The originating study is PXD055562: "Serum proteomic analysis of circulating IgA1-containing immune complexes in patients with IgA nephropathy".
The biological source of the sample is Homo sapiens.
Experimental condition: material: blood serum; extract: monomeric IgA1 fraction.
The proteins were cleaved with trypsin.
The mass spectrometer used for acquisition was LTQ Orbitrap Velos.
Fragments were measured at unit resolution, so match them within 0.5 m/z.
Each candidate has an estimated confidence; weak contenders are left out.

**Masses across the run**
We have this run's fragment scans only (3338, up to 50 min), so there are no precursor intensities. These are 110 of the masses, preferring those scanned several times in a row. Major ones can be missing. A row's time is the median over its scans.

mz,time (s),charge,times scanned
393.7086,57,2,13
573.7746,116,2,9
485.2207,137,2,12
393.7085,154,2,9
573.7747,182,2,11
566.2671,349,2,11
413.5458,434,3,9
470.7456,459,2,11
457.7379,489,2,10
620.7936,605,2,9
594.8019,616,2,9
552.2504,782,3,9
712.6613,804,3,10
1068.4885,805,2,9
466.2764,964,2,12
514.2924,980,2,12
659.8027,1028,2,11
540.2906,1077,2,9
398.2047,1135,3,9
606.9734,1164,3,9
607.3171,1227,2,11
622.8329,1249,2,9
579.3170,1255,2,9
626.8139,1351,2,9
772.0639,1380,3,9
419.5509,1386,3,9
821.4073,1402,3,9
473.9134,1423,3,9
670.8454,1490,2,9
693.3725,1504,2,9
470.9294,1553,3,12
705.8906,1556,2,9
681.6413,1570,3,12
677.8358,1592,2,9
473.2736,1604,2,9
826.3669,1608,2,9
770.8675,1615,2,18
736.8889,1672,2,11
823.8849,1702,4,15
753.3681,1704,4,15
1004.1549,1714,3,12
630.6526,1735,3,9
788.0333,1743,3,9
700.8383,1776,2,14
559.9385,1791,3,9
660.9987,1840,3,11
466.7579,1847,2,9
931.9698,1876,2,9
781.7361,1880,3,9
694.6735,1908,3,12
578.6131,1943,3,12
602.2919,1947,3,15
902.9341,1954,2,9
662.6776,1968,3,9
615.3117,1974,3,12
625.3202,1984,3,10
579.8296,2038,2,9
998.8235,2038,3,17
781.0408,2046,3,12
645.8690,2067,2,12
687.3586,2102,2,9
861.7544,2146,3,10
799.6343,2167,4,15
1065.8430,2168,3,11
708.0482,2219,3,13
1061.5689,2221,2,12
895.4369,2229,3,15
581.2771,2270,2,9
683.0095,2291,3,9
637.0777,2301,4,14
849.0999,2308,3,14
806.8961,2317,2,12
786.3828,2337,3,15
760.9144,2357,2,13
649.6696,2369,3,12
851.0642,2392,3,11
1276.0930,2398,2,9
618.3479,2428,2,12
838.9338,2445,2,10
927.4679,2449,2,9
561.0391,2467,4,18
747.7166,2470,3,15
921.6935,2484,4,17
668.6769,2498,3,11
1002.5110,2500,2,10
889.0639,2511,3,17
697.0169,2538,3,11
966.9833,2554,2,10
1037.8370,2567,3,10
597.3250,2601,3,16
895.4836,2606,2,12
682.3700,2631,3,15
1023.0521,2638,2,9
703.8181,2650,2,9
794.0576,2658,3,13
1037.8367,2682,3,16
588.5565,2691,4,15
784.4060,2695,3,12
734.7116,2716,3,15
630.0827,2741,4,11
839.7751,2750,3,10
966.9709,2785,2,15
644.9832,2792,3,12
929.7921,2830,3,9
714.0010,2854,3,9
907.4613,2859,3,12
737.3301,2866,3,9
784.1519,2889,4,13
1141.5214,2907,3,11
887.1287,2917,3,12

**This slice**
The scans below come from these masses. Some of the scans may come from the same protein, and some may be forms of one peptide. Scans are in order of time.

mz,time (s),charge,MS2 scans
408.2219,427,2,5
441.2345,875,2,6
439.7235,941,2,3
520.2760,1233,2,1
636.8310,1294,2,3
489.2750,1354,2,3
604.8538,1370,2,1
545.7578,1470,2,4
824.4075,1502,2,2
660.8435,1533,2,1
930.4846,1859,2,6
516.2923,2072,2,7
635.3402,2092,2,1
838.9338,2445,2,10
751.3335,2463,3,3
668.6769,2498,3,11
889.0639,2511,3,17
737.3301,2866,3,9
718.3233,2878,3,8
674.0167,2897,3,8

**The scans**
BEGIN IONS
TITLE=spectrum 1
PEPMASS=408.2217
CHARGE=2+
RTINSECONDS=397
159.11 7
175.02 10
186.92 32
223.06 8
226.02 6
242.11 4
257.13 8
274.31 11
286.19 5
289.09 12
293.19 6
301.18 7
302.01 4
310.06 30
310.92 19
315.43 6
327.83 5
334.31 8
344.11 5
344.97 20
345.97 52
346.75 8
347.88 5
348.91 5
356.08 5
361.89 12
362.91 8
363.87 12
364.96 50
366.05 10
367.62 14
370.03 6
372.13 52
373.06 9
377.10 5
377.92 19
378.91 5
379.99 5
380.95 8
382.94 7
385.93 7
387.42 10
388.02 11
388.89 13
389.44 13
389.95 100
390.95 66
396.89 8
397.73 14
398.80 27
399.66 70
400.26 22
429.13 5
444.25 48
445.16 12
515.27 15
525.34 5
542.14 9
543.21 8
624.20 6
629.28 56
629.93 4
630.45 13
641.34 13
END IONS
Peak annotations: {"175.02": "y1 +R", "444.25": "y4 +GLV", "515.27": "y5 +A", "629.28": "y6 +N", "186.92": "b2 +GE", "301.18": "b3 +N", "372.13": "b4 +A", "429.13": "b5 +G", "542.14": "b6 +L", "641.34": "b7 +V", "257.13": "y2-17", "624.20": "b7-17", "159.11": "a2", "344.11": "a4", "399.66": "p-18^2", "373.06": "b4 isotope", "445.16": "y4 isotope"}
Proposed peptide: GENAGLVR (prob. 99%)
From: Inter-alpha-trypsin inhibitor heavy chain H1 (ITIH1, P19827)

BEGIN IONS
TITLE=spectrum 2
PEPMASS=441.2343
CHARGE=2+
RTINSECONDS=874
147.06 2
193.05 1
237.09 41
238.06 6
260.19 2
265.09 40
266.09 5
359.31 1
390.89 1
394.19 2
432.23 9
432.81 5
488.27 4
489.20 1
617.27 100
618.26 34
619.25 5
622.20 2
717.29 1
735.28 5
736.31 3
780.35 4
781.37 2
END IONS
Peak annotations: {"147.06": "y1 +K", "260.19": "y2 +L", "359.31": "y3 +V", "488.27": "y4 +E", "617.27": "y5 +E", "780.35": "y6 +Y", "265.09": "b2 +TY", "622.20": "b5 +EEV", "735.28": "b6 +L", "717.29": "b6-18", "237.09": "a2", "432.23": "p-18^2", "489.20": "y4 isotope", "618.26": "y5 isotope", "736.31": "b6 isotope", "781.37": "y6 isotope"}
Proposed peptide: TYEEVLK (prob. 99%)
From: Inter-alpha-trypsin inhibitor heavy chain H1 (ITIH1, P19827)

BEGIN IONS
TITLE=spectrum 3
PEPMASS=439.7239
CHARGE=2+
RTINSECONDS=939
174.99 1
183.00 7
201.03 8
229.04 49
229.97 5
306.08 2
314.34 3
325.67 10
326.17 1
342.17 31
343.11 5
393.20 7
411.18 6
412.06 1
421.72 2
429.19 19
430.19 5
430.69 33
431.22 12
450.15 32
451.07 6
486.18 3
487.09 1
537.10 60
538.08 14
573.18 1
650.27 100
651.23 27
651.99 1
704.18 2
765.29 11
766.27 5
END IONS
Peak annotations: {"306.08": "y2 +MR", "393.20": "y3 +S", "450.15": "y4 +G", "537.10": "y5 +S", "650.27": "y6 +I", "325.67": "y6^2", "765.29": "y7 +D", "229.04": "b2 +ID", "342.17": "b3 +I", "429.19": "b4 +S", "486.18": "b5 +G", "573.18": "b6 +S", "411.18": "b4-18", "201.03": "a2", "430.69": "p-18^2", "412.06": "b4-18 isotope", "430.19": "b4 isotope", "451.07": "y4 isotope", "487.09": "b5 isotope", "538.08": "y5 isotope", "651.23": "y6 isotope", "766.27": "y7 isotope"}
Proposed peptide: IDISGSMR (prob. 99%)
From: Inter-alpha-trypsin inhibitor heavy chain H1 (ITIH1, P19827)

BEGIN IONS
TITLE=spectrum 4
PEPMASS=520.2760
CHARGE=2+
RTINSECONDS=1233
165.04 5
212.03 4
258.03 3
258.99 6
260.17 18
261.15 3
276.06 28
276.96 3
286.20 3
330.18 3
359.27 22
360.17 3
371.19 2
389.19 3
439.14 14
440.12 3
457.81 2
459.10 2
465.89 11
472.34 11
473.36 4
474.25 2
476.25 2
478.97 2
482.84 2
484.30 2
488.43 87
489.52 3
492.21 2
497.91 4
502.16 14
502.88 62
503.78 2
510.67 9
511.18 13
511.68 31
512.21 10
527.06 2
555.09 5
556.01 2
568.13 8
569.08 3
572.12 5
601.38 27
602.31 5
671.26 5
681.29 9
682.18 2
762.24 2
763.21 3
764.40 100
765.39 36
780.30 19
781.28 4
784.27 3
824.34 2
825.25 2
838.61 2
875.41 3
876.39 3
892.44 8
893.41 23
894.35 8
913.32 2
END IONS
Peak annotations: {"260.17": "y2 +IK", "359.27": "y3 +V", "472.34": "y4 +I", "601.38": "y5 +E", "764.40": "y6 +Y", "892.44": "y7 +Q", "276.06": "b2 +M(ox)Q", "439.14": "b3 +Y", "568.13": "b4 +E", "681.29": "b5 +I", "780.30": "b6 +V", "893.41": "b7 +I", "258.03": "b2-18", "258.99": "b2-17", "763.21": "b6-17", "511.68": "p-18^2", "360.17": "y3 isotope", "440.12": "b3 isotope", "473.36": "y4 isotope", "569.08": "b4 isotope", "602.31": "y5 isotope", "682.18": "b5 isotope", "765.39": "y6 isotope", "781.28": "b6 isotope", "894.35": "b7 isotope"}
Proposed peptide: M(ox)QYEIVIK (prob. 99%)
From: Inter-alpha-trypsin inhibitor heavy chain H1 (ITIH1, P19827)

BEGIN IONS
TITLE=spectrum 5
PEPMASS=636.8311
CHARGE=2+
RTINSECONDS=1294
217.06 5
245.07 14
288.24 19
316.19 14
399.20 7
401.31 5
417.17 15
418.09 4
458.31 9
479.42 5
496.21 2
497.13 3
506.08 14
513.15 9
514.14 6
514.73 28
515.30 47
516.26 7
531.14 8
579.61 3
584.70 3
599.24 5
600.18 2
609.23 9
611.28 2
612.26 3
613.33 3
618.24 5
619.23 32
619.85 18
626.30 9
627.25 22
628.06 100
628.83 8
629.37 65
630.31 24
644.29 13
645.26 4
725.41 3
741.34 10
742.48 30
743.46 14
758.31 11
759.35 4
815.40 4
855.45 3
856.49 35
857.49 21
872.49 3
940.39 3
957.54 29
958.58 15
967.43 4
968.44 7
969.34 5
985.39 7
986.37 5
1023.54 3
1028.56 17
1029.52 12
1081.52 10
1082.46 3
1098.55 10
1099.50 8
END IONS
Peak annotations: {"288.24": "y2 +LR", "401.31": "y3 +L", "458.31": "y4 +G", "515.30": "y5 +G", "629.37": "y6 +N", "742.48": "y7 +L", "856.49": "y8 +N", "957.54": "y9 +T", "479.42": "y9^2", "1028.56": "y10 +A", "514.73": "y10^2", "245.07": "b2 +DE", "316.19": "b3 +A", "417.17": "b4 +T", "531.14": "b5 +N", "644.29": "b6 +L", "758.31": "b7 +N", "815.40": "b8 +G", "872.49": "b9 +G", "985.39": "b10 +L", "1098.55": "b11 +L", "612.26": "y6-17", "725.41": "y7-17", "399.20": "b4-18", "513.15": "b5-18", "626.30": "b6-18", "627.25": "b6-17", "741.34": "b7-17", "855.45": "b9-17", "967.43": "b10-18", "968.44": "b10-17", "1081.52": "b11-17", "217.06": "a2", "628.06": "p-18^2", "418.09": "b4 isotope", "516.26": "y5 isotope", "630.31": "y6 isotope", "645.26": "b6 isotope", "743.46": "y7 isotope", "759.35": "b7 isotope", "857.49": "y8 isotope", "958.58": "y9 isotope", "969.34": "b10-17 isotope", "986.37": "b10 isotope", "1029.52": "y10 isotope", "1082.46": "b11-17 isotope", "1099.50": "b11 isotope"}
Proposed peptide: DEATNLNGGLLR (prob. 99%)
From: Inter-alpha-trypsin inhibitor heavy chain H1 (ITIH1, P19827)

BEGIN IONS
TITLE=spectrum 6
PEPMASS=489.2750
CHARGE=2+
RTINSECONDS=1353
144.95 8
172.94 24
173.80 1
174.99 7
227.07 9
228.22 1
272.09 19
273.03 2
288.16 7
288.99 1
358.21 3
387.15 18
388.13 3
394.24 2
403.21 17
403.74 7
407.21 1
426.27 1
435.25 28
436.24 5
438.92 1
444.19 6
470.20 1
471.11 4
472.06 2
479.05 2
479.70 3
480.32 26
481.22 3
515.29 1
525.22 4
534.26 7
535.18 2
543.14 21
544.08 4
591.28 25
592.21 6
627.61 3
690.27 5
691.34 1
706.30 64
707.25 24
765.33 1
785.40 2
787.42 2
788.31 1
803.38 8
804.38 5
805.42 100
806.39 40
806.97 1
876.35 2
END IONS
Peak annotations: {"174.99": "y1 +R", "288.16": "y2 +I", "435.25": "y3 +F", "534.26": "y4 +V", "591.28": "y5 +G", "706.30": "y6 +D", "805.42": "y7 +V", "403.21": "y7^2", "172.94": "b2 +TA", "272.09": "b3 +V", "387.15": "b4 +D", "444.19": "b5 +G", "543.14": "b6 +V", "690.27": "b7 +F", "803.38": "b8 +I", "787.42": "y7-18", "525.22": "b6-18", "785.40": "b8-18", "144.95": "a2", "480.32": "p-18^2", "388.13": "b4 isotope", "436.24": "y3 isotope", "535.18": "y4 isotope", "544.08": "b6 isotope", "592.21": "y5 isotope", "691.34": "b7 isotope", "707.25": "y6 isotope", "804.38": "b8 isotope", "806.39": "y7 isotope"}
Proposed peptide: TAVDGVFIR (prob. 99%)
From: Inter-alpha-trypsin inhibitor heavy chain H1 (ITIH1, P19827)

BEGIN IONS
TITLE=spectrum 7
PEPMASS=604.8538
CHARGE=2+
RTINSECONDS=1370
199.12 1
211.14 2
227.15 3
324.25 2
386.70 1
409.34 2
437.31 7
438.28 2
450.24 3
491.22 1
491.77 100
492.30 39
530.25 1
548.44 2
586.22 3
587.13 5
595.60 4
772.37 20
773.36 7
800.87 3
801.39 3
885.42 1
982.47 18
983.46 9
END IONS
Peak annotations: {"772.37": "y7", "982.47": "y9 +PL", "491.77": "y9^2", "227.15": "b2 +IL", "324.25": "b3 +P", "437.31": "b4 +L", "199.12": "a2", "409.34": "a4", "438.28": "b4 isotope", "773.36": "y7 isotope", "983.46": "y9 isotope"}
Proposed peptide: ILPLPGQSVER (prob. 90%)
From: Inter-alpha-trypsin inhibitor heavy chain H4 (ITIH4, Q14624)

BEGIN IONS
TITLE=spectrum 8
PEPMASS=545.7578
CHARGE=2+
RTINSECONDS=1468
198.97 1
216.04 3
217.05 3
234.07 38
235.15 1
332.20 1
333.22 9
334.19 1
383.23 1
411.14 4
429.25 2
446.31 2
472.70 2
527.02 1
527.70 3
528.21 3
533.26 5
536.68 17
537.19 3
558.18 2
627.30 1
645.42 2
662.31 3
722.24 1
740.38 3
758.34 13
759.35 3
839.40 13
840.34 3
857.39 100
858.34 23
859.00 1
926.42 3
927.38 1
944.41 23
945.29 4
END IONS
Peak annotations: {"234.07": "y2 +SQ", "333.22": "y3 +V", "446.31": "y4 +L", "533.26": "y5 +S", "662.31": "y6 +E", "558.18": "b5", "758.34": "b7 +SL", "857.39": "b8 +V", "944.41": "b9 +S", "216.04": "y2-18", "217.05": "y2-17", "411.14": "b4-18", "740.38": "b7-18", "839.40": "b8-18", "926.42": "b9-18", "536.68": "p-18^2", "759.35": "b7 isotope", "840.34": "b8-18 isotope", "858.34": "b8 isotope", "927.38": "b9-18 isotope", "945.29": "b9 isotope"}
Proposed peptide: EPCVESLVSQ (prob. 99%)
From: Apolipoprotein A-II (APOA2, P02652)

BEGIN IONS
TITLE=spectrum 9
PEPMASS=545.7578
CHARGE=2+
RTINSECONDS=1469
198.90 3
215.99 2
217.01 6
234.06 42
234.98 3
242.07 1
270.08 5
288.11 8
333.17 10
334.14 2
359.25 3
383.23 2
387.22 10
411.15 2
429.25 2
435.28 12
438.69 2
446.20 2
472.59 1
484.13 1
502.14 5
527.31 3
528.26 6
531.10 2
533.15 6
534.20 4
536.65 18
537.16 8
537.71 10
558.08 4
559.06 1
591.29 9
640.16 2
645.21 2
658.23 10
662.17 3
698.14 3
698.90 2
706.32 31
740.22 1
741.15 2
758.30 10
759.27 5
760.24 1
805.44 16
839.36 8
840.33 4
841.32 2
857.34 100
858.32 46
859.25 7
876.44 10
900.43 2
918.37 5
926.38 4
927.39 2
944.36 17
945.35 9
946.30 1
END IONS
The same precursor as scan 8 and at about the same time. The peaks in common include scan 8's b5, b7, b8, b9, y2, y3, y4 and y5.
Peak annotations: {"234.06": "y2 +SQ", "333.17": "y3 +V", "446.20": "y4 +L", "533.15": "y5 +S", "558.08": "b5", "645.21": "b6 +S", "758.30": "b7 +L", "857.34": "b8 +V", "944.36": "b9 +S", "215.99": "y2-18", "217.01": "y2-17", "411.15": "b4-18", "839.36": "b8-18", "926.38": "b9-18", "536.65": "p-18^2", "559.06": "b5 isotope", "759.27": "b7 isotope", "840.33": "b8-18 isotope", "858.32": "b8 isotope", "945.35": "b9 isotope"}
Proposed peptide: EPCVESLVSQ (prob. 99%)
From: Apolipoprotein A-II (APOA2, P02652)

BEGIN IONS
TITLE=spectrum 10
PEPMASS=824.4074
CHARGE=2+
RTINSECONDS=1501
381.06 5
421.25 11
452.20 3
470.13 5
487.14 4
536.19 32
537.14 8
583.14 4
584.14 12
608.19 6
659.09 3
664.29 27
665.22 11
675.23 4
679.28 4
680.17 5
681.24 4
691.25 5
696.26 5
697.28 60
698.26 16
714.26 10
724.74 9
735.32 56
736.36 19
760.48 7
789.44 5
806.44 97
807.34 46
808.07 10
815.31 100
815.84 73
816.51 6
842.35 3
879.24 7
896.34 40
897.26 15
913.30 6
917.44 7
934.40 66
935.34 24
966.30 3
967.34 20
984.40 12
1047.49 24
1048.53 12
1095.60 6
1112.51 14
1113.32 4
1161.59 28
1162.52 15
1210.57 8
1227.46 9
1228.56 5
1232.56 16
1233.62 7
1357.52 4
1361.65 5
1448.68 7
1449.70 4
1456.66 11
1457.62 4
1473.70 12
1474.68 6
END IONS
Peak annotations: {"421.25": "y3 +FVR", "536.19": "y4 +D", "664.29": "y5 +Q", "735.32": "y6 +A", "806.44": "y7 +A", "934.40": "y8 +Q", "1047.49": "y9 +L", "1161.59": "y10 +N", "1232.56": "y11 +A", "1361.65": "y12 +E", "1448.68": "y13 +S", "724.74": "y13^2", "760.48": "y14^2 +A", "487.14": "b5", "714.26": "b7 +NL", "842.35": "b8 +Q", "913.30": "b9 +A", "984.40": "b10 +A", "1112.51": "b11 +Q", "1227.46": "b12 +D", "1473.70": "b14 +FV", "917.44": "y8-17", "470.13": "b5-17", "583.14": "b6-18", "584.14": "b6-17", "696.26": "b7-18", "697.28": "b7-17", "896.34": "b9-17", "967.34": "b10-17", "1095.60": "b11-17", "1210.57": "b12-17", "1357.52": "b13-17", "1456.66": "b14-17", "815.31": "p-18^2", "537.14": "y4 isotope", "665.22": "y5 isotope", "698.26": "b7-17 isotope", "736.36": "y6 isotope", "807.34": "y7 isotope", "897.26": "b9-17 isotope", "935.34": "y8 isotope", "1048.53": "y9 isotope", "1113.32": "b11 isotope", "1162.52": "y10 isotope", "1228.56": "b12 isotope", "1233.62": "y11 isotope", "1449.70": "y13 isotope", "1457.62": "b14-17 isotope", "1474.68": "b14 isotope"}
Proposed peptide: QASEANLQAAQDFVR (prob. 99%)
From: Inter-alpha-trypsin inhibitor heavy chain H1 (ITIH1, P19827)

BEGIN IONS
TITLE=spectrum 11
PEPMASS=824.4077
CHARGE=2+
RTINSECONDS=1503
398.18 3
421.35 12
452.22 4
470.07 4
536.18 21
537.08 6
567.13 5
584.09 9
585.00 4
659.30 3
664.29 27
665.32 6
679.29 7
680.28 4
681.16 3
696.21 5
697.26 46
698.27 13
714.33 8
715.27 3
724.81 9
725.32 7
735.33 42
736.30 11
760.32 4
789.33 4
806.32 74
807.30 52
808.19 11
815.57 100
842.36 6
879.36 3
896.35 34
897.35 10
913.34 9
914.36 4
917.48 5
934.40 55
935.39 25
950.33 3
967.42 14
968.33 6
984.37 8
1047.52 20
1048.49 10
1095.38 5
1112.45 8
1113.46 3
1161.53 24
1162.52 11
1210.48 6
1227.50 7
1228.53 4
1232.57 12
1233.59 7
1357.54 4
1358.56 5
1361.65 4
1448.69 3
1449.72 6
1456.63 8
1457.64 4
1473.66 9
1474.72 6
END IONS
Same precursor as scan 10 and at about the same time. Recurring here: scan 10's y8, y9, y10, y11, y12, y13, y13^2 and y14^2.
Peak annotations: {"421.35": "y3 +FVR", "536.18": "y4 +D", "664.29": "y5 +Q", "735.33": "y6 +A", "806.32": "y7 +A", "934.40": "y8 +Q", "1047.52": "y9 +L", "1161.53": "y10 +N", "1232.57": "y11 +A", "1361.65": "y12 +E", "1448.69": "y13 +S", "724.81": "y13^2", "760.32": "y14^2 +A", "714.33": "b7", "842.36": "b8 +Q", "913.34": "b9 +A", "984.37": "b10 +A", "1112.45": "b11 +Q", "1227.50": "b12 +D", "1473.66": "b14 +FV", "789.33": "y7-17", "917.48": "y8-17", "398.18": "b4-18", "470.07": "b5-17", "584.09": "b6-17", "696.21": "b7-18", "697.26": "b7-17", "896.35": "b9-17", "967.42": "b10-17", "1095.38": "b11-17", "1210.48": "b12-17", "1357.54": "b13-17", "1456.63": "b14-17", "815.57": "p-18^2", "537.08": "y4 isotope", "585.00": "b6-17 isotope", "665.32": "y5 isotope", "698.27": "b7-17 isotope", "715.27": "b7 isotope", "736.30": "y6 isotope", "897.35": "b9-17 isotope", "914.36": "b9 isotope", "935.39": "y8 isotope", "968.33": "b10-17 isotope", "1048.49": "y9 isotope", "1113.46": "b11 isotope", "1162.52": "y10 isotope", "1228.53": "b12 isotope", "1233.59": "y11 isotope", "1457.64": "b14-17 isotope", "1474.72": "b14 isotope"}
Proposed peptide: QASEANLQAAQDFVR (prob. 99%)
From: Inter-alpha-trypsin inhibitor heavy chain H1 (ITIH1, P19827)

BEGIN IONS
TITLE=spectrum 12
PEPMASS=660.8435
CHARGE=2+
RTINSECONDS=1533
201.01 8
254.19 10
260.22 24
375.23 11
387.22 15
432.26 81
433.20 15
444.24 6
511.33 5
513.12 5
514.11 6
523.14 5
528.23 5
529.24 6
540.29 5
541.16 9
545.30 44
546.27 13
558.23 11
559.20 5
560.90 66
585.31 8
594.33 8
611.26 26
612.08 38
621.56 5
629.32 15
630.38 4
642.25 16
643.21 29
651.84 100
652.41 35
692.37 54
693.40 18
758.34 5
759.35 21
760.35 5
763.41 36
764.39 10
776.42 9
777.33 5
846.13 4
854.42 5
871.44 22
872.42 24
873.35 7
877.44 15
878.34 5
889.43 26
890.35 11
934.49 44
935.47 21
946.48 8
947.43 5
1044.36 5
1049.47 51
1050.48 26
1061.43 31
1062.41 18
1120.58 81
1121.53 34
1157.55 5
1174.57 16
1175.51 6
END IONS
Peak annotations: {"260.22": "y2 +IK", "375.23": "y3 +D", "432.26": "y4 +G", "545.30": "y5 +I", "692.37": "y6 +F", "763.41": "y7 +A", "877.44": "y8 +N", "934.49": "y9 +G", "1049.47": "y10 +D", "1120.58": "y11 +A", "560.90": "y11^2", "201.01": "b2 +VT", "387.22": "b4 +AD", "444.24": "b5 +G", "558.23": "b6 +N", "629.32": "b7 +A", "776.42": "b8 +F", "889.43": "b9 +I", "946.48": "b10 +G", "1061.43": "b11 +D", "1174.57": "b12 +I", "528.23": "y5-17", "254.19": "b3-18", "540.29": "b6-18", "541.16": "b6-17", "758.34": "b8-18", "759.35": "b8-17", "871.44": "b9-18", "872.42": "b9-17", "1044.36": "b11-17", "1157.55": "b12-17", "611.26": "b7-18 or y12^2", "651.84": "p-18^2", "433.20": "y4 isotope", "546.27": "y5 isotope", "559.20": "b6 isotope", "630.38": "b7 isotope", "693.40": "y6 isotope", "760.35": "b8-17 isotope", "764.39": "y7 isotope", "777.33": "b8 isotope", "873.35": "b9-17 isotope", "878.34": "y8 isotope", "890.35": "b9 isotope", "935.47": "y9 isotope", "947.43": "b10 isotope", "1050.48": "y10 isotope", "1062.41": "b11 isotope", "1121.53": "y11 isotope", "1175.51": "b12 isotope"}
Proposed peptide: VTADGNAFIGDIK (prob. 99%)
From: Inter-alpha-trypsin inhibitor heavy chain H1 (ITIH1, P19827)

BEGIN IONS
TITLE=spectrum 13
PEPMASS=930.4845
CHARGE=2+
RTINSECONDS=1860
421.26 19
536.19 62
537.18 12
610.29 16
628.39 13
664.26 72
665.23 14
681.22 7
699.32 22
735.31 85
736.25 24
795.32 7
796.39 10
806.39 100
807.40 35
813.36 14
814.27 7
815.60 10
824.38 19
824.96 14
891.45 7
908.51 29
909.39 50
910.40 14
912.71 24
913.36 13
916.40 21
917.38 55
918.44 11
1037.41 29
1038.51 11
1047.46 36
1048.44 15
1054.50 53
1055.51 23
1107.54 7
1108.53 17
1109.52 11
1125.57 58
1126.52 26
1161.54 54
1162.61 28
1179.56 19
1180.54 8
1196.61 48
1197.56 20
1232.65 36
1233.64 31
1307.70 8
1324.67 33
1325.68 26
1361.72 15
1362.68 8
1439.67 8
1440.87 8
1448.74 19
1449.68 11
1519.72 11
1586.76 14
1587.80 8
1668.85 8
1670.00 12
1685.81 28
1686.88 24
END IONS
Relative to scan 11, this peptide measures about 212.15 Da heavier. Shared peaks include that scan's y5, y6, y7, y9, y10, y11, y12 and y13. Moved by the same mass: scan 11's b8 to 1054.50 (b10 here), b9 to 1125.57 (b11 here), b10 to 1196.61 (b12 here), b11 to 1324.67 (b13 here), b12 to 1439.67 (b14 here).
Peak annotations: {"421.26": "y3 +FVR", "536.19": "y4 +D", "664.26": "y5 +Q", "735.31": "y6 +A", "806.39": "y7 +A", "1047.46": "y9 +LQ", "1161.54": "y10 +N", "1232.65": "y11 +A", "1361.72": "y12 +E", "1448.74": "y13 +S", "1519.72": "y14 +A", "824.38": "y15^2 +Q", "628.39": "b6", "699.32": "b7 +A", "813.36": "b8 +N", "1054.50": "b10 +LQ", "1125.57": "b11 +A", "1196.61": "b12 +A", "1324.67": "b13 +Q", "1439.67": "b14 +D", "1586.76": "b15 +F", "1685.81": "b16 +V", "916.40": "y8-18", "917.38": "y8-17", "610.29": "b6-18", "795.32": "b8-18", "796.39": "b8-17", "908.51": "b9-18", "909.39": "b9-17", "1037.41": "b10-17", "1107.54": "b11-18", "1108.53": "b11-17", "1179.56": "b12-17", "1307.70": "b13-17", "1668.85": "b16-17", "537.18": "y4 isotope", "665.23": "y5 isotope", "736.25": "y6 isotope", "807.40": "y7 isotope", "814.27": "b8 isotope", "910.40": "b9-17 isotope", "918.44": "y8-17 isotope", "1038.51": "b10-17 isotope", "1048.44": "y9 isotope", "1055.51": "b10 isotope", "1109.52": "b11-17 isotope", "1126.52": "b11 isotope", "1162.61": "y10 isotope", "1180.54": "b12-17 isotope", "1197.56": "b12 isotope", "1233.64": "y11 isotope", "1325.68": "b13 isotope", "1362.68": "y12 isotope", "1440.87": "b14 isotope", "1449.68": "y13 isotope", "1587.80": "b15 isotope", "1686.88": "b16 isotope"}
Proposed peptide: LVQASEANLQAAQDFVR (prob. 99%)
From: Inter-alpha-trypsin inhibitor heavy chain H1 (ITIH1, P19827)

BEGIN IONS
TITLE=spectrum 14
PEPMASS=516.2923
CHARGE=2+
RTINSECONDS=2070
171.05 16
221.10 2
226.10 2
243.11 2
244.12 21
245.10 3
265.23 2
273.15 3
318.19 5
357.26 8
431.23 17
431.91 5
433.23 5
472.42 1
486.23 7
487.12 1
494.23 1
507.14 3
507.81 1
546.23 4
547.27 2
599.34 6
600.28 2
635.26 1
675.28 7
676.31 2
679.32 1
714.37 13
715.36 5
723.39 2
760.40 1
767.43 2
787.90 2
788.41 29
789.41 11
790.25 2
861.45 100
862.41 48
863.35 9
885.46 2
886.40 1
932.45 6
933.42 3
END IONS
Peak annotations: {"244.12": "y2 +PK", "357.26": "y3 +I", "486.23": "y4 +E", "599.34": "y5 +L", "714.37": "y6 +D", "861.45": "y7 +F", "431.23": "y7^2", "932.45": "y8 +A", "171.05": "b2 +VA", "318.19": "b3 +F", "433.23": "b4 +D", "546.23": "b5 +L", "675.28": "b6 +E", "788.41": "b7 +I", "885.46": "b8 +P", "487.12": "y4 isotope", "547.27": "b5 isotope", "600.28": "y5 isotope", "676.31": "b6 isotope", "715.36": "y6 isotope", "789.41": "b7 isotope", "862.41": "y7 isotope", "886.40": "b8 isotope", "933.42": "y8 isotope"}
Proposed peptide: VAFDLEIPK (prob. 99%)
From: Inter-alpha-trypsin inhibitor heavy chain H1 (ITIH1, P19827)

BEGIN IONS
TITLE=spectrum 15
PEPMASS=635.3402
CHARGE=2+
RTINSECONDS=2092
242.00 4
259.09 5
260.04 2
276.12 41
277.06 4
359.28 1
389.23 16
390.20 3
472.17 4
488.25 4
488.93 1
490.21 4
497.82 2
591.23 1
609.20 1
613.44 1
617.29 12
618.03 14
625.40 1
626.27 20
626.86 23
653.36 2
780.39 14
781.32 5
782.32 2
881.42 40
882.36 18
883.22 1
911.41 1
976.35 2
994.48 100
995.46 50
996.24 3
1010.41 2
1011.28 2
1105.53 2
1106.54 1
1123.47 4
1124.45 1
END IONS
Compared with scan 2, this peptide measures about 388.21 Da heavier. Recurring here: scan 2's y4, y5 and y6. Moved by the same mass: scan 2's b2 to 653.36 (b5 here), b5 to 1010.41 (b8 here), b6 to 1123.47 (b9 here).
Peak annotations: {"488.25": "y4", "617.29": "y5 +E", "780.39": "y6 +Y", "881.42": "y7 +T", "994.48": "y8 +L", "276.12": "b2 +FQ", "389.23": "b3 +L", "490.21": "b4 +T", "653.36": "b5 +Y", "911.41": "b7 +EE", "1010.41": "b8 +V", "1123.47": "b9 +L", "242.00": "y2-18", "259.09": "b2-17", "472.17": "b4-18", "626.27": "p-18^2", "390.20": "b3 isotope", "781.32": "y6 isotope", "882.36": "y7 isotope", "995.46": "y8 isotope", "1124.45": "b9 isotope"}
Proposed peptide: FQLTYEEVLK (prob. 99%)
From: Inter-alpha-trypsin inhibitor heavy chain H1 (ITIH1, P19827)

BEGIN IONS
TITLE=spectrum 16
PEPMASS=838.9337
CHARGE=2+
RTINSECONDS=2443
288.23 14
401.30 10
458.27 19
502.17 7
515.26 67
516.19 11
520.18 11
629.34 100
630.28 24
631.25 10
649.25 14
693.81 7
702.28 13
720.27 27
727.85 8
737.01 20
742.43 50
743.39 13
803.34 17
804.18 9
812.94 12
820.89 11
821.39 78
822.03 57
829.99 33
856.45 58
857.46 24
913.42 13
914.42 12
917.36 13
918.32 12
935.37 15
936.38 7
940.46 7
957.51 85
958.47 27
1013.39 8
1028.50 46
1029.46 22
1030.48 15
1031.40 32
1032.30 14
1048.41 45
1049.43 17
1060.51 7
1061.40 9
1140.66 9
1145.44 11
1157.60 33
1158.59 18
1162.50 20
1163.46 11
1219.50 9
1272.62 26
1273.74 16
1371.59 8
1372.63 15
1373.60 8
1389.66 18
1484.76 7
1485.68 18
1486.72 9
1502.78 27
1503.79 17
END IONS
Relative to scan 5, the neutral mass is about 404.21 Da heavier. Recurring here: that scan's y3, y4, y5, y6, y7, y8, y9 and y10. Moved by the same mass: scan 5's b2 to 649.25 (b6 here), b3 to 720.27 (b7 here), b4 to 821.39 (b8 here), b5 to 935.37 (b9 here), b6 to 1048.41 (b10 here).
Peak annotations: {"288.23": "y2 +LR", "401.30": "y3 +L", "458.27": "y4 +G", "515.26": "y5 +G", "629.34": "y6 +N", "742.43": "y7 +L", "856.45": "y8 +N", "957.51": "y9 +T", "1028.50": "y10 +A", "1157.60": "y11 +E", "1272.62": "y12 +D", "693.81": "y13^2 +L", "737.01": "y14^2 +S", "520.18": "b5", "649.25": "b6 +E", "720.27": "b7 +A", "821.39": "b8 +T", "935.37": "b9 +N", "1048.41": "b10 +L", "1162.50": "b11 +N", "1219.50": "b12 +G", "1389.66": "b14 +GL", "1502.78": "b15 +L", "940.46": "y9-17", "727.85": "y14-18^2", "502.17": "b5-18", "702.28": "b7-18", "803.34": "b8-18", "917.36": "b9-18", "1031.40": "b10-17", "1145.44": "b11-17", "1371.59": "b14-18", "1372.63": "b14-17", "1484.76": "b15-18", "1485.68": "b15-17", "829.99": "p-18^2", "516.19": "y5 isotope", "630.28": "y6 isotope", "743.39": "y7 isotope", "804.18": "b8-18 isotope", "857.46": "y8 isotope", "936.38": "b9 isotope", "958.47": "y9 isotope", "1029.46": "y10 isotope", "1032.30": "b10-17 isotope", "1049.43": "b10 isotope", "1158.59": "y11 isotope", "1163.46": "b11 isotope", "1273.74": "y12 isotope", "1373.60": "b14-17 isotope", "1486.72": "b15-17 isotope", "1503.79": "b15 isotope"}
Proposed peptide: GFSLDEATNLNGGLLR (prob. 99%)
From: Inter-alpha-trypsin inhibitor heavy chain H1 (ITIH1, P19827)

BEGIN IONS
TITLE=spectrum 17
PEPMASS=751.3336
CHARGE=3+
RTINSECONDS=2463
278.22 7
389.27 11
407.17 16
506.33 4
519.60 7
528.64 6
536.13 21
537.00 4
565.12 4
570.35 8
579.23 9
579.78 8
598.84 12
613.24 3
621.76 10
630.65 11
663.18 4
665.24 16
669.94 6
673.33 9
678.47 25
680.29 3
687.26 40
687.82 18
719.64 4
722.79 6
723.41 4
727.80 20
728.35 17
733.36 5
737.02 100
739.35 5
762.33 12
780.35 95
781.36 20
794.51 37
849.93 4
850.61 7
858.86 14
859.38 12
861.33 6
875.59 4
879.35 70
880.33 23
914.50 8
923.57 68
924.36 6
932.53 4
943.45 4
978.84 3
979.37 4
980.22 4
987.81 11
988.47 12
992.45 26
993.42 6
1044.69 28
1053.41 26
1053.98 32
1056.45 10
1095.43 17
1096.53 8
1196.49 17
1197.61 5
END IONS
Peak annotations: {"278.22": "y2 +MK", "407.17": "y3 +E", "536.13": "y4 +E", "665.24": "y5 +E", "780.35": "y6 +D", "879.35": "y7 +V", "992.45": "y8 +L", "1095.43": "y9 +C", "1196.49": "y10 +T", "598.84": "y10^2", "943.45": "b9", "1056.45": "b10 +I", "528.64": "b10^2", "579.23": "b11^2 +T", "630.65": "b12^2 +C", "687.26": "b13^2 +L", "737.02": "b14^2 +V", "794.51": "b15^2 +D", "858.86": "b16^2 +E", "923.57": "b17^2 +E", "987.81": "b18^2 +E", "1053.41": "b19^2 +M", "762.33": "y6-18", "861.33": "y7-18", "570.35": "b11-18^2", "621.76": "b12-18^2", "678.47": "b13-18^2", "849.93": "b16-18^2", "914.50": "b17-18^2", "727.80": "b14-18^2 or y19^3", "537.00": "y4 isotope", "781.36": "y6 isotope", "880.33": "y7 isotope", "993.42": "y8 isotope", "1096.53": "y9 isotope", "1197.61": "y10 isotope"}
Proposed peptide: AHGEGQEFSITCLVDEEEMK (prob. 99%)
From: Inter-alpha-trypsin inhibitor heavy chain H1 (ITIH1, P19827)

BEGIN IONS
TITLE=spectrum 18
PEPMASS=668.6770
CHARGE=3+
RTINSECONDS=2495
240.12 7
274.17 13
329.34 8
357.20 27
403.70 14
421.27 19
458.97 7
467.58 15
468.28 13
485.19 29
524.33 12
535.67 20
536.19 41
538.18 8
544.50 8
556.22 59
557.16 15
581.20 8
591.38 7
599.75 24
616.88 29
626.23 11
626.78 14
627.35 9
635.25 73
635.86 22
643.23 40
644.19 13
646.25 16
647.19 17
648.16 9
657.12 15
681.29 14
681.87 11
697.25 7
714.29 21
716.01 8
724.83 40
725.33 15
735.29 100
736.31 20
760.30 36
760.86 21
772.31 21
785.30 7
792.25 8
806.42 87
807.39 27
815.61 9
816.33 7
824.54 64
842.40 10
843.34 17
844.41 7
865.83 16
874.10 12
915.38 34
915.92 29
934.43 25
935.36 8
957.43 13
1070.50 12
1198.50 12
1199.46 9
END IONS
Compared with scan 13, this peptide measures about 144.05 Da heavier. Shared peaks include that scan's y3, y4, y6, y7 and y15^2. Shifted by that mass: that scan's b6 to 772.31 (b8 here), b7 to 843.34 (b9 here), b8 to 957.43 (b10 here), b10 to 1198.50 (b12 here).
Peak annotations: {"274.17": "y2 +VR", "421.27": "y3 +F", "536.19": "y4 +D", "735.29": "y6 +AQ", "806.42": "y7 +A", "403.70": "y7^2", "934.43": "y8 +Q", "524.33": "y9^2 +L", "581.20": "y10^2 +N", "616.88": "y11^2 +A", "681.29": "y12^2 +E", "724.83": "y13^2 +S", "760.30": "y14^2 +A", "824.54": "y15^2 +Q", "874.10": "y16^2 +V", "357.20": "b4", "485.19": "b5 +Q", "556.22": "b6 +A", "643.23": "b7 +S", "772.31": "b8 +E", "843.34": "b9 +A", "957.43": "b10 +N", "1070.50": "b11 +L", "535.67": "b11^2", "1198.50": "b12 +Q", "599.75": "b12^2", "635.25": "b13^2 +A", "792.25": "b16^2 +AQD", "865.83": "b17^2 +F", "915.38": "b18^2 +V", "646.25": "y5-18", "647.19": "y5-17", "716.01": "y13-18^2", "240.12": "b3-18", "538.18": "b6-18", "626.23": "b7-17 or b13-18^2", "557.16": "b6 isotope", "644.19": "b7 isotope", "648.16": "y5-17 isotope", "736.31": "y6 isotope", "807.39": "y7 isotope", "844.41": "b9 isotope", "935.36": "y8 isotope", "1199.46": "b12 isotope"}
Proposed peptide: GSLVQASEANLQAAQDFVR (prob. 99%)
From: Inter-alpha-trypsin inhibitor heavy chain H1 (ITIH1, P19827)

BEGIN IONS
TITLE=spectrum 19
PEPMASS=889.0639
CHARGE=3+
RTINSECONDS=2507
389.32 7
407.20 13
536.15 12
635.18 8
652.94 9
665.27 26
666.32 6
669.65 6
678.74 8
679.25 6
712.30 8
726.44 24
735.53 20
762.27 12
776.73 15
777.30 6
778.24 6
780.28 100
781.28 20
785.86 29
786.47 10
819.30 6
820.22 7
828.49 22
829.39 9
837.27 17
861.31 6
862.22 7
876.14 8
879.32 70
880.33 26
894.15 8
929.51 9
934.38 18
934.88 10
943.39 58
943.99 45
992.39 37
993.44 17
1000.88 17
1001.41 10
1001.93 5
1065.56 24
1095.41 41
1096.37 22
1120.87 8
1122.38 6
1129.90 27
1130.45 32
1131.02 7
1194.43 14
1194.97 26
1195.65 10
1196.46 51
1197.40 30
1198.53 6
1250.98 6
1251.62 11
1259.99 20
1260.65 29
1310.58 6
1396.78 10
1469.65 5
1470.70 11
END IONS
Relative to scan 17, the neutral mass is about 413.19 Da heavier. The peaks in common include that scan's y3, y4, y5, y6, y7, y8, y9 and y10. Moved by the same mass, divided by the ion's charge: scan 17's b10 to 1469.65 (b14 here), b10^2 to 735.53 (b14^2 here), b11^2 to 785.86 (b15^2 here), b13^2 to 894.15 (b17^2 here), b14^2 to 943.39 (b18^2 here).
Peak annotations: {"407.20": "y3 +EMK", "536.15": "y4 +E", "665.27": "y5 +E", "780.28": "y6 +D", "879.32": "y7 +V", "992.39": "y8 +L", "1095.41": "y9 +C", "1196.46": "y10 +T", "929.51": "y16^2", "679.25": "b7", "1122.38": "b11", "635.18": "b12^2 +F", "678.74": "b13^2 +S", "1469.65": "b14 +I", "735.53": "b14^2", "785.86": "b15^2 +T", "894.15": "b17^2 +CL", "943.39": "b18^2 +V", "1000.88": "b19^2 +D", "1065.56": "b20^2 +E", "1130.45": "b21^2 +E", "1194.97": "b22^2 +E", "1259.99": "b23^2 +M", "762.27": "y6-18", "861.31": "y7-18", "862.22": "y7-17", "669.65": "b13-18^2", "726.44": "b14-18^2", "934.38": "b18-18^2", "1120.87": "b21-18^2", "1250.98": "b23-18^2", "828.49": "b16-18^2 or y14-17^2", "837.27": "b16^2 or y14^2", "666.32": "y5 isotope", "781.28": "y6 isotope", "880.33": "y7 isotope", "1096.37": "y9 isotope", "1197.40": "y10 isotope"}
Proposed peptide: ADVQAHGEGQEFSITCLVDEEEMK (prob. 99%)
From: Inter-alpha-trypsin inhibitor heavy chain H1 (ITIH1, P19827)

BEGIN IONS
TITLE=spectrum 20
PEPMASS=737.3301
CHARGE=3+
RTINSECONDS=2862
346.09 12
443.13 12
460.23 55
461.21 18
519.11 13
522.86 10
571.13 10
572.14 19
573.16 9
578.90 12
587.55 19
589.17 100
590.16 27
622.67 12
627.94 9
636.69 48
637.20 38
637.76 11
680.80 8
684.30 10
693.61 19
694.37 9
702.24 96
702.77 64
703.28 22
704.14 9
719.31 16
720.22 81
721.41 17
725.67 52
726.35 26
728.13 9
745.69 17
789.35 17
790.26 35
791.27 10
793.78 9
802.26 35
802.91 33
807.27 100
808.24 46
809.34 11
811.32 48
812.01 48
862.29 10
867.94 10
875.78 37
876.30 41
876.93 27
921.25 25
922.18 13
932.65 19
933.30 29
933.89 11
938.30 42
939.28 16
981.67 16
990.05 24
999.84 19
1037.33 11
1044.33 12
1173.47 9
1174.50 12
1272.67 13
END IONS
Peak annotations: {"346.09": "y3 +NGR", "460.23": "y4 +N", "589.17": "y5 +E", "720.22": "y6 +M", "807.27": "y7 +S", "938.30": "y8 +M", "1037.33": "y9 +V", "519.11": "y9^2", "1044.33": "b9", "522.86": "b9^2", "1173.47": "b10 +E", "1272.67": "b11 +V", "636.69": "b11^2", "702.24": "b12^2 +M", "745.69": "b13^2 +S", "811.32": "b14^2 +M", "876.30": "b15^2 +E", "933.30": "b16^2 +N", "990.05": "b17^2 +N", "443.13": "y4-17", "572.14": "y5-17", "790.26": "y7-17", "921.25": "y8-17", "627.94": "b11-18^2", "802.26": "b14-18^2", "461.21": "y4 isotope", "573.16": "y5-17 isotope", "590.16": "y5 isotope", "721.41": "y6 isotope", "791.27": "y7-17 isotope", "808.24": "y7 isotope", "922.18": "y8-17 isotope", "939.28": "y8 isotope"}
Proposed peptide: GHNVDFNFLEVMSMENNGR (prob. 99%)
From: Inter-alpha-trypsin inhibitor heavy chain H1 (ITIH1, P19827)

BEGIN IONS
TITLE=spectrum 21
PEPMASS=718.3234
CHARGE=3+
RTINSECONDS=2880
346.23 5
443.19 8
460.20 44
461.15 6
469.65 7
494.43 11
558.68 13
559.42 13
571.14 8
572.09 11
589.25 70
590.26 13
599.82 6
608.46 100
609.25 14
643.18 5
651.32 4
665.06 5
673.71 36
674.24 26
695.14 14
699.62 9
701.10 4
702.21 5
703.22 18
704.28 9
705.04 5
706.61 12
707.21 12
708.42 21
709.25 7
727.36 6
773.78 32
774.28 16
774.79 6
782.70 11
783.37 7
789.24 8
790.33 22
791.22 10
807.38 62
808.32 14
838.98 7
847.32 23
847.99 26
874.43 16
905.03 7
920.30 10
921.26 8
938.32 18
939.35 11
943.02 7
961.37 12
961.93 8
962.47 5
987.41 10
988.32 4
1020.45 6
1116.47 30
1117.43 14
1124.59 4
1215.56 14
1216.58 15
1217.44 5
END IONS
Against scan 20, this peptide measures about 57.02 Da lighter. The peaks in common include that scan's y3, y4, y5, y7 and y8. Moved by the same mass, divided by the ion's charge: scan 20's b9 to 987.41 (b8 here), b9^2 to 494.43 (b8^2 here), b10 to 1116.47 (b9 here), b11 to 1215.56 (b10 here), b11^2 to 608.46 (b10^2 here).
Peak annotations: {"346.23": "y3 +NGR", "460.20": "y4 +N", "589.25": "y5 +E", "807.38": "y7 +SM", "938.32": "y8 +M", "469.65": "y8^2", "727.36": "b6", "874.43": "b7 +F", "987.41": "b8 +L", "494.43": "b8^2", "1116.47": "b9 +E", "558.68": "b9^2", "1215.56": "b10 +V", "608.46": "b10^2", "673.71": "b11^2 +M", "782.70": "b13^2 +SM", "847.32": "b14^2 +E", "961.37": "b16^2 +NN", "443.19": "y4-17", "702.21": "y6-18", "703.22": "y6-17", "789.24": "y7-18", "790.33": "y7-17", "920.30": "y8-18", "1020.45": "y9-17", "708.42": "b12-18^2", "773.78": "b13-18^2", "461.15": "y4 isotope", "590.26": "y5 isotope", "704.28": "y6-17 isotope", "791.22": "y7-17 isotope", "808.32": "y7 isotope", "939.35": "y8 isotope", "988.32": "b8 isotope", "1117.43": "b9 isotope"}
Proposed peptide: HNVDFNFLEVMSMENNGR (prob. 99%)
From: Inter-alpha-trypsin inhibitor heavy chain H1 (ITIH1, P19827)

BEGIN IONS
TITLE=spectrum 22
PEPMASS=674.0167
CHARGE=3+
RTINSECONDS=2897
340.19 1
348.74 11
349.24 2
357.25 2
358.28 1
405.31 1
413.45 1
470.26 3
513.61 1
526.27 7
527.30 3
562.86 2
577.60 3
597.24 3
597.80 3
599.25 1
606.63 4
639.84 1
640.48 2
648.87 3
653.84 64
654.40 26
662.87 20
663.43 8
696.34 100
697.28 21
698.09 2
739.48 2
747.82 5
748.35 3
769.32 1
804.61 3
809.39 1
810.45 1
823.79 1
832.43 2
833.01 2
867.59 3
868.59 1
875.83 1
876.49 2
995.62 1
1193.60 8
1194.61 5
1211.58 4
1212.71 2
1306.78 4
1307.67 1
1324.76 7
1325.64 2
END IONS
Peak annotations: {"470.26": "y4", "696.34": "y6 +PE", "348.74": "y6^2", "747.82": "y13^2", "804.61": "y14^2 +L", "526.27": "b5", "640.48": "b6 +N", "867.59": "b8 +QV", "562.86": "b10^2 +QE", "1211.58": "b11 +S", "1324.76": "b12 +L", "662.87": "b12^2", "1193.60": "b11-18", "597.24": "b11-18^2", "1306.78": "b12-18", "653.84": "b12-18^2", "527.30": "b5 isotope", "697.28": "y6 isotope", "868.59": "b8 isotope", "1212.71": "b11 isotope", "1325.64": "b12 isotope"}
Proposed peptide: GIEILNQVQESLPELSNH (prob. 99%)
From: Inter-alpha-trypsin inhibitor heavy chain H1 (ITIH1, P19827)

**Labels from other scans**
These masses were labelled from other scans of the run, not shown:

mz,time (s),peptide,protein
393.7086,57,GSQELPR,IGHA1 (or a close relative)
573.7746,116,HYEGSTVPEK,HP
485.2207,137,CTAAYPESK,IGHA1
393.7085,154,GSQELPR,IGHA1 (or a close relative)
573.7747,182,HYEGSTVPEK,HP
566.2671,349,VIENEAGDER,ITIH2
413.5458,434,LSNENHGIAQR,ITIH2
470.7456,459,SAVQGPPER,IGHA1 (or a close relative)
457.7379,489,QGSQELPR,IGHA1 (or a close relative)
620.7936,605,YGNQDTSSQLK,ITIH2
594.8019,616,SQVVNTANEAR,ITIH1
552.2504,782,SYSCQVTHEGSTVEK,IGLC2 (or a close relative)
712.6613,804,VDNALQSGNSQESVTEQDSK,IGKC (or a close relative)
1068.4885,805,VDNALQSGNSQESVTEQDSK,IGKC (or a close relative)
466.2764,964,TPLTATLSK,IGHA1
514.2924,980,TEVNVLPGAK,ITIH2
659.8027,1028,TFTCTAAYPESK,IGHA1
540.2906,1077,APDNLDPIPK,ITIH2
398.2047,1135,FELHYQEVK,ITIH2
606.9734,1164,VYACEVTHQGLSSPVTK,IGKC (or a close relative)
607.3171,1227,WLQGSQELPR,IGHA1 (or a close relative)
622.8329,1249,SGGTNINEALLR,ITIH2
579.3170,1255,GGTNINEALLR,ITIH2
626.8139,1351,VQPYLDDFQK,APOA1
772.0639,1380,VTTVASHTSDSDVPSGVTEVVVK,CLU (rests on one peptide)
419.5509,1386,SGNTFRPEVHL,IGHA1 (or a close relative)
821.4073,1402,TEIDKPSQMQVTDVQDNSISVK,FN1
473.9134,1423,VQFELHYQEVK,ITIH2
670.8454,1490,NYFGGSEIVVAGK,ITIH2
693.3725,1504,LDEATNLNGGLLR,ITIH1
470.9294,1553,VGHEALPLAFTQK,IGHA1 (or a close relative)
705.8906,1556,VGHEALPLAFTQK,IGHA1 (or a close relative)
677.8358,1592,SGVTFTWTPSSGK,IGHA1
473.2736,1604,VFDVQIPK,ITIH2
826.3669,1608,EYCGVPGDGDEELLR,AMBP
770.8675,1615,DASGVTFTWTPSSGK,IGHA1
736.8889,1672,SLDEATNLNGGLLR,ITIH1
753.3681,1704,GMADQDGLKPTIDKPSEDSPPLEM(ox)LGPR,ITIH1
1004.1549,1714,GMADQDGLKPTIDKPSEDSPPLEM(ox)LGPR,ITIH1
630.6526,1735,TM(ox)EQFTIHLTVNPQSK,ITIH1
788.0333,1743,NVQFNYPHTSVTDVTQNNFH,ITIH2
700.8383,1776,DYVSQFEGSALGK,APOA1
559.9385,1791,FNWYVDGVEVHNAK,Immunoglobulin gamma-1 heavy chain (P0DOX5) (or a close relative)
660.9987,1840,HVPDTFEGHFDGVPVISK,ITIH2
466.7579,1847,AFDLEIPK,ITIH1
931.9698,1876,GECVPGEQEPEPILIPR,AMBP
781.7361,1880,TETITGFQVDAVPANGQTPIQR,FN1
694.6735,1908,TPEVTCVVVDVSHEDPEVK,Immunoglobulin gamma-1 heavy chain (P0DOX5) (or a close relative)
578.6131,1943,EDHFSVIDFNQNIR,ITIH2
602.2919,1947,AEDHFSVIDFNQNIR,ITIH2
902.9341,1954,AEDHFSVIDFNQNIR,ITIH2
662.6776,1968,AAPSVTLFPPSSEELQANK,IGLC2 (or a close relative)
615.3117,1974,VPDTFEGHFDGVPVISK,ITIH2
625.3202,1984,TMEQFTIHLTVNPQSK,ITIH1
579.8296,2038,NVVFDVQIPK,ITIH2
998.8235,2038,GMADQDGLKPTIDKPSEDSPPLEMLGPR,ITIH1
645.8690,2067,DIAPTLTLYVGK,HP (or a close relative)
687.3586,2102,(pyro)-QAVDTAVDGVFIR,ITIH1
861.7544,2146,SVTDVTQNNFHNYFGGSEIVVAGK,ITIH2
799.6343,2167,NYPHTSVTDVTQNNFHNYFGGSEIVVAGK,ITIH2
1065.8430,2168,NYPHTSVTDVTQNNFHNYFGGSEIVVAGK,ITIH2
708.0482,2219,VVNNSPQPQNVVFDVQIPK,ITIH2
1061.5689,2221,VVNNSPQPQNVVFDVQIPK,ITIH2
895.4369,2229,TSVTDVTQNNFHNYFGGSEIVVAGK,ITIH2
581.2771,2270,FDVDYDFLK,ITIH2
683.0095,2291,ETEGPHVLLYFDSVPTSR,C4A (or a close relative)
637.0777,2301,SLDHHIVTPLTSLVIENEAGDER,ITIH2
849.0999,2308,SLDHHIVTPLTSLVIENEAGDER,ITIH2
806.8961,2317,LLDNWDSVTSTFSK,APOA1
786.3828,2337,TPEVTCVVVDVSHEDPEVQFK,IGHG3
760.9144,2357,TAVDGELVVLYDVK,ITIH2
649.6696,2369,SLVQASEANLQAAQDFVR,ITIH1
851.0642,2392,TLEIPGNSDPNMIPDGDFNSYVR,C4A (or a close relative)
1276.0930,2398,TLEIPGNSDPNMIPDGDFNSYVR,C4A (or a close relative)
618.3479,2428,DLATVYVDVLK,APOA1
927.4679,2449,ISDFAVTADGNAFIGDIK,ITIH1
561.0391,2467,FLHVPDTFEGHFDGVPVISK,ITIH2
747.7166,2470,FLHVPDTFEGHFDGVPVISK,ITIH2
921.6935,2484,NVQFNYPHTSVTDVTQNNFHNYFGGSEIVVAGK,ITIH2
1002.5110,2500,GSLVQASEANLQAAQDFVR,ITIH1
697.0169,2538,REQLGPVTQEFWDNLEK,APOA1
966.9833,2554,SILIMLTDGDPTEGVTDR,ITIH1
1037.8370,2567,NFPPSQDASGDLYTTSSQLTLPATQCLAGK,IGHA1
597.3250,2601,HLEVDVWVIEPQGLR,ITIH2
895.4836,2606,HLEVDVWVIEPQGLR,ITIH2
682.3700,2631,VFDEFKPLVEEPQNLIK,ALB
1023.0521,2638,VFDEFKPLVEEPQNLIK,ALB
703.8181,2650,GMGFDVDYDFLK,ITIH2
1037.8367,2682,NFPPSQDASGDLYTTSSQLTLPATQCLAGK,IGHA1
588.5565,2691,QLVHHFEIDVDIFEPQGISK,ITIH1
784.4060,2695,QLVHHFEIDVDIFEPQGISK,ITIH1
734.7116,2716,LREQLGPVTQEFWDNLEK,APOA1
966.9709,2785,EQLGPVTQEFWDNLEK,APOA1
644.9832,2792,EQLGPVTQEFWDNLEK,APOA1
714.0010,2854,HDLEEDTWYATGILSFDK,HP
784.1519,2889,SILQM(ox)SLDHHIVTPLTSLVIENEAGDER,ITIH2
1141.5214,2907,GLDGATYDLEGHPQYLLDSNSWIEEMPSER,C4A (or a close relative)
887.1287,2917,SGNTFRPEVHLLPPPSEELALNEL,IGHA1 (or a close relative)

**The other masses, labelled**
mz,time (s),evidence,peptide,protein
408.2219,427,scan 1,GENAGLVR,ITIH1
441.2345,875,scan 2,TYEEVLK,ITIH1
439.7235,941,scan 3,IDISGSMR,ITIH1
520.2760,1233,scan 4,M(ox)QYEIVIK,ITIH1
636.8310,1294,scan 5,DEATNLNGGLLR,ITIH1
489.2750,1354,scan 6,TAVDGVFIR,ITIH1
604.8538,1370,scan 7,ILPLPGQSVER,ITIH4
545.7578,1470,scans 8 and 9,EPCVESLVSQ,APOA2
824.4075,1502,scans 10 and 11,QASEANLQAAQDFVR,ITIH1
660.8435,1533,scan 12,VTADGNAFIGDIK,ITIH1
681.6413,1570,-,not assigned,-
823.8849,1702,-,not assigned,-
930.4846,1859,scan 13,LVQASEANLQAAQDFVR,ITIH1
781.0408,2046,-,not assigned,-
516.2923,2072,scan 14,VAFDLEIPK,ITIH1
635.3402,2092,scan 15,FQLTYEEVLK,ITIH1
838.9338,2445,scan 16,GFSLDEATNLNGGLLR,ITIH1
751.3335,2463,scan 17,AHGEGQEFSITCLVDEEEMK,ITIH1
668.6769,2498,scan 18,GSLVQASEANLQAAQDFVR,ITIH1
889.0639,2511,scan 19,ADVQAHGEGQEFSITCLVDEEEMK,ITIH1
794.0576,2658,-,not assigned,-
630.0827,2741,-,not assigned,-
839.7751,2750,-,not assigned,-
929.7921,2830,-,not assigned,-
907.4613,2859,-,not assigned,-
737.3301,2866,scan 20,GHNVDFNFLEVMSMENNGR,ITIH1
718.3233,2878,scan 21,HNVDFNFLEVMSMENNGR,ITIH1
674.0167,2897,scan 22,GIEILNQVQESLPELSNH,ITIH1

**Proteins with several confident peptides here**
- Scans 1, 2, 3, 4, 5, 6, 10, 11, 12, 13, 14, 15, 16, 17, 18, 19, 20, 21 and 22: 18 peptides of Inter-alpha-trypsin inhibitor heavy chain H1 (ITIH1, P19827). These scans cover residues 46-54, 85-93, 102-114, 130-137, 160-169, 173-180, 297-304, 342-394, 436-454 and 525-548 of its 911 residues.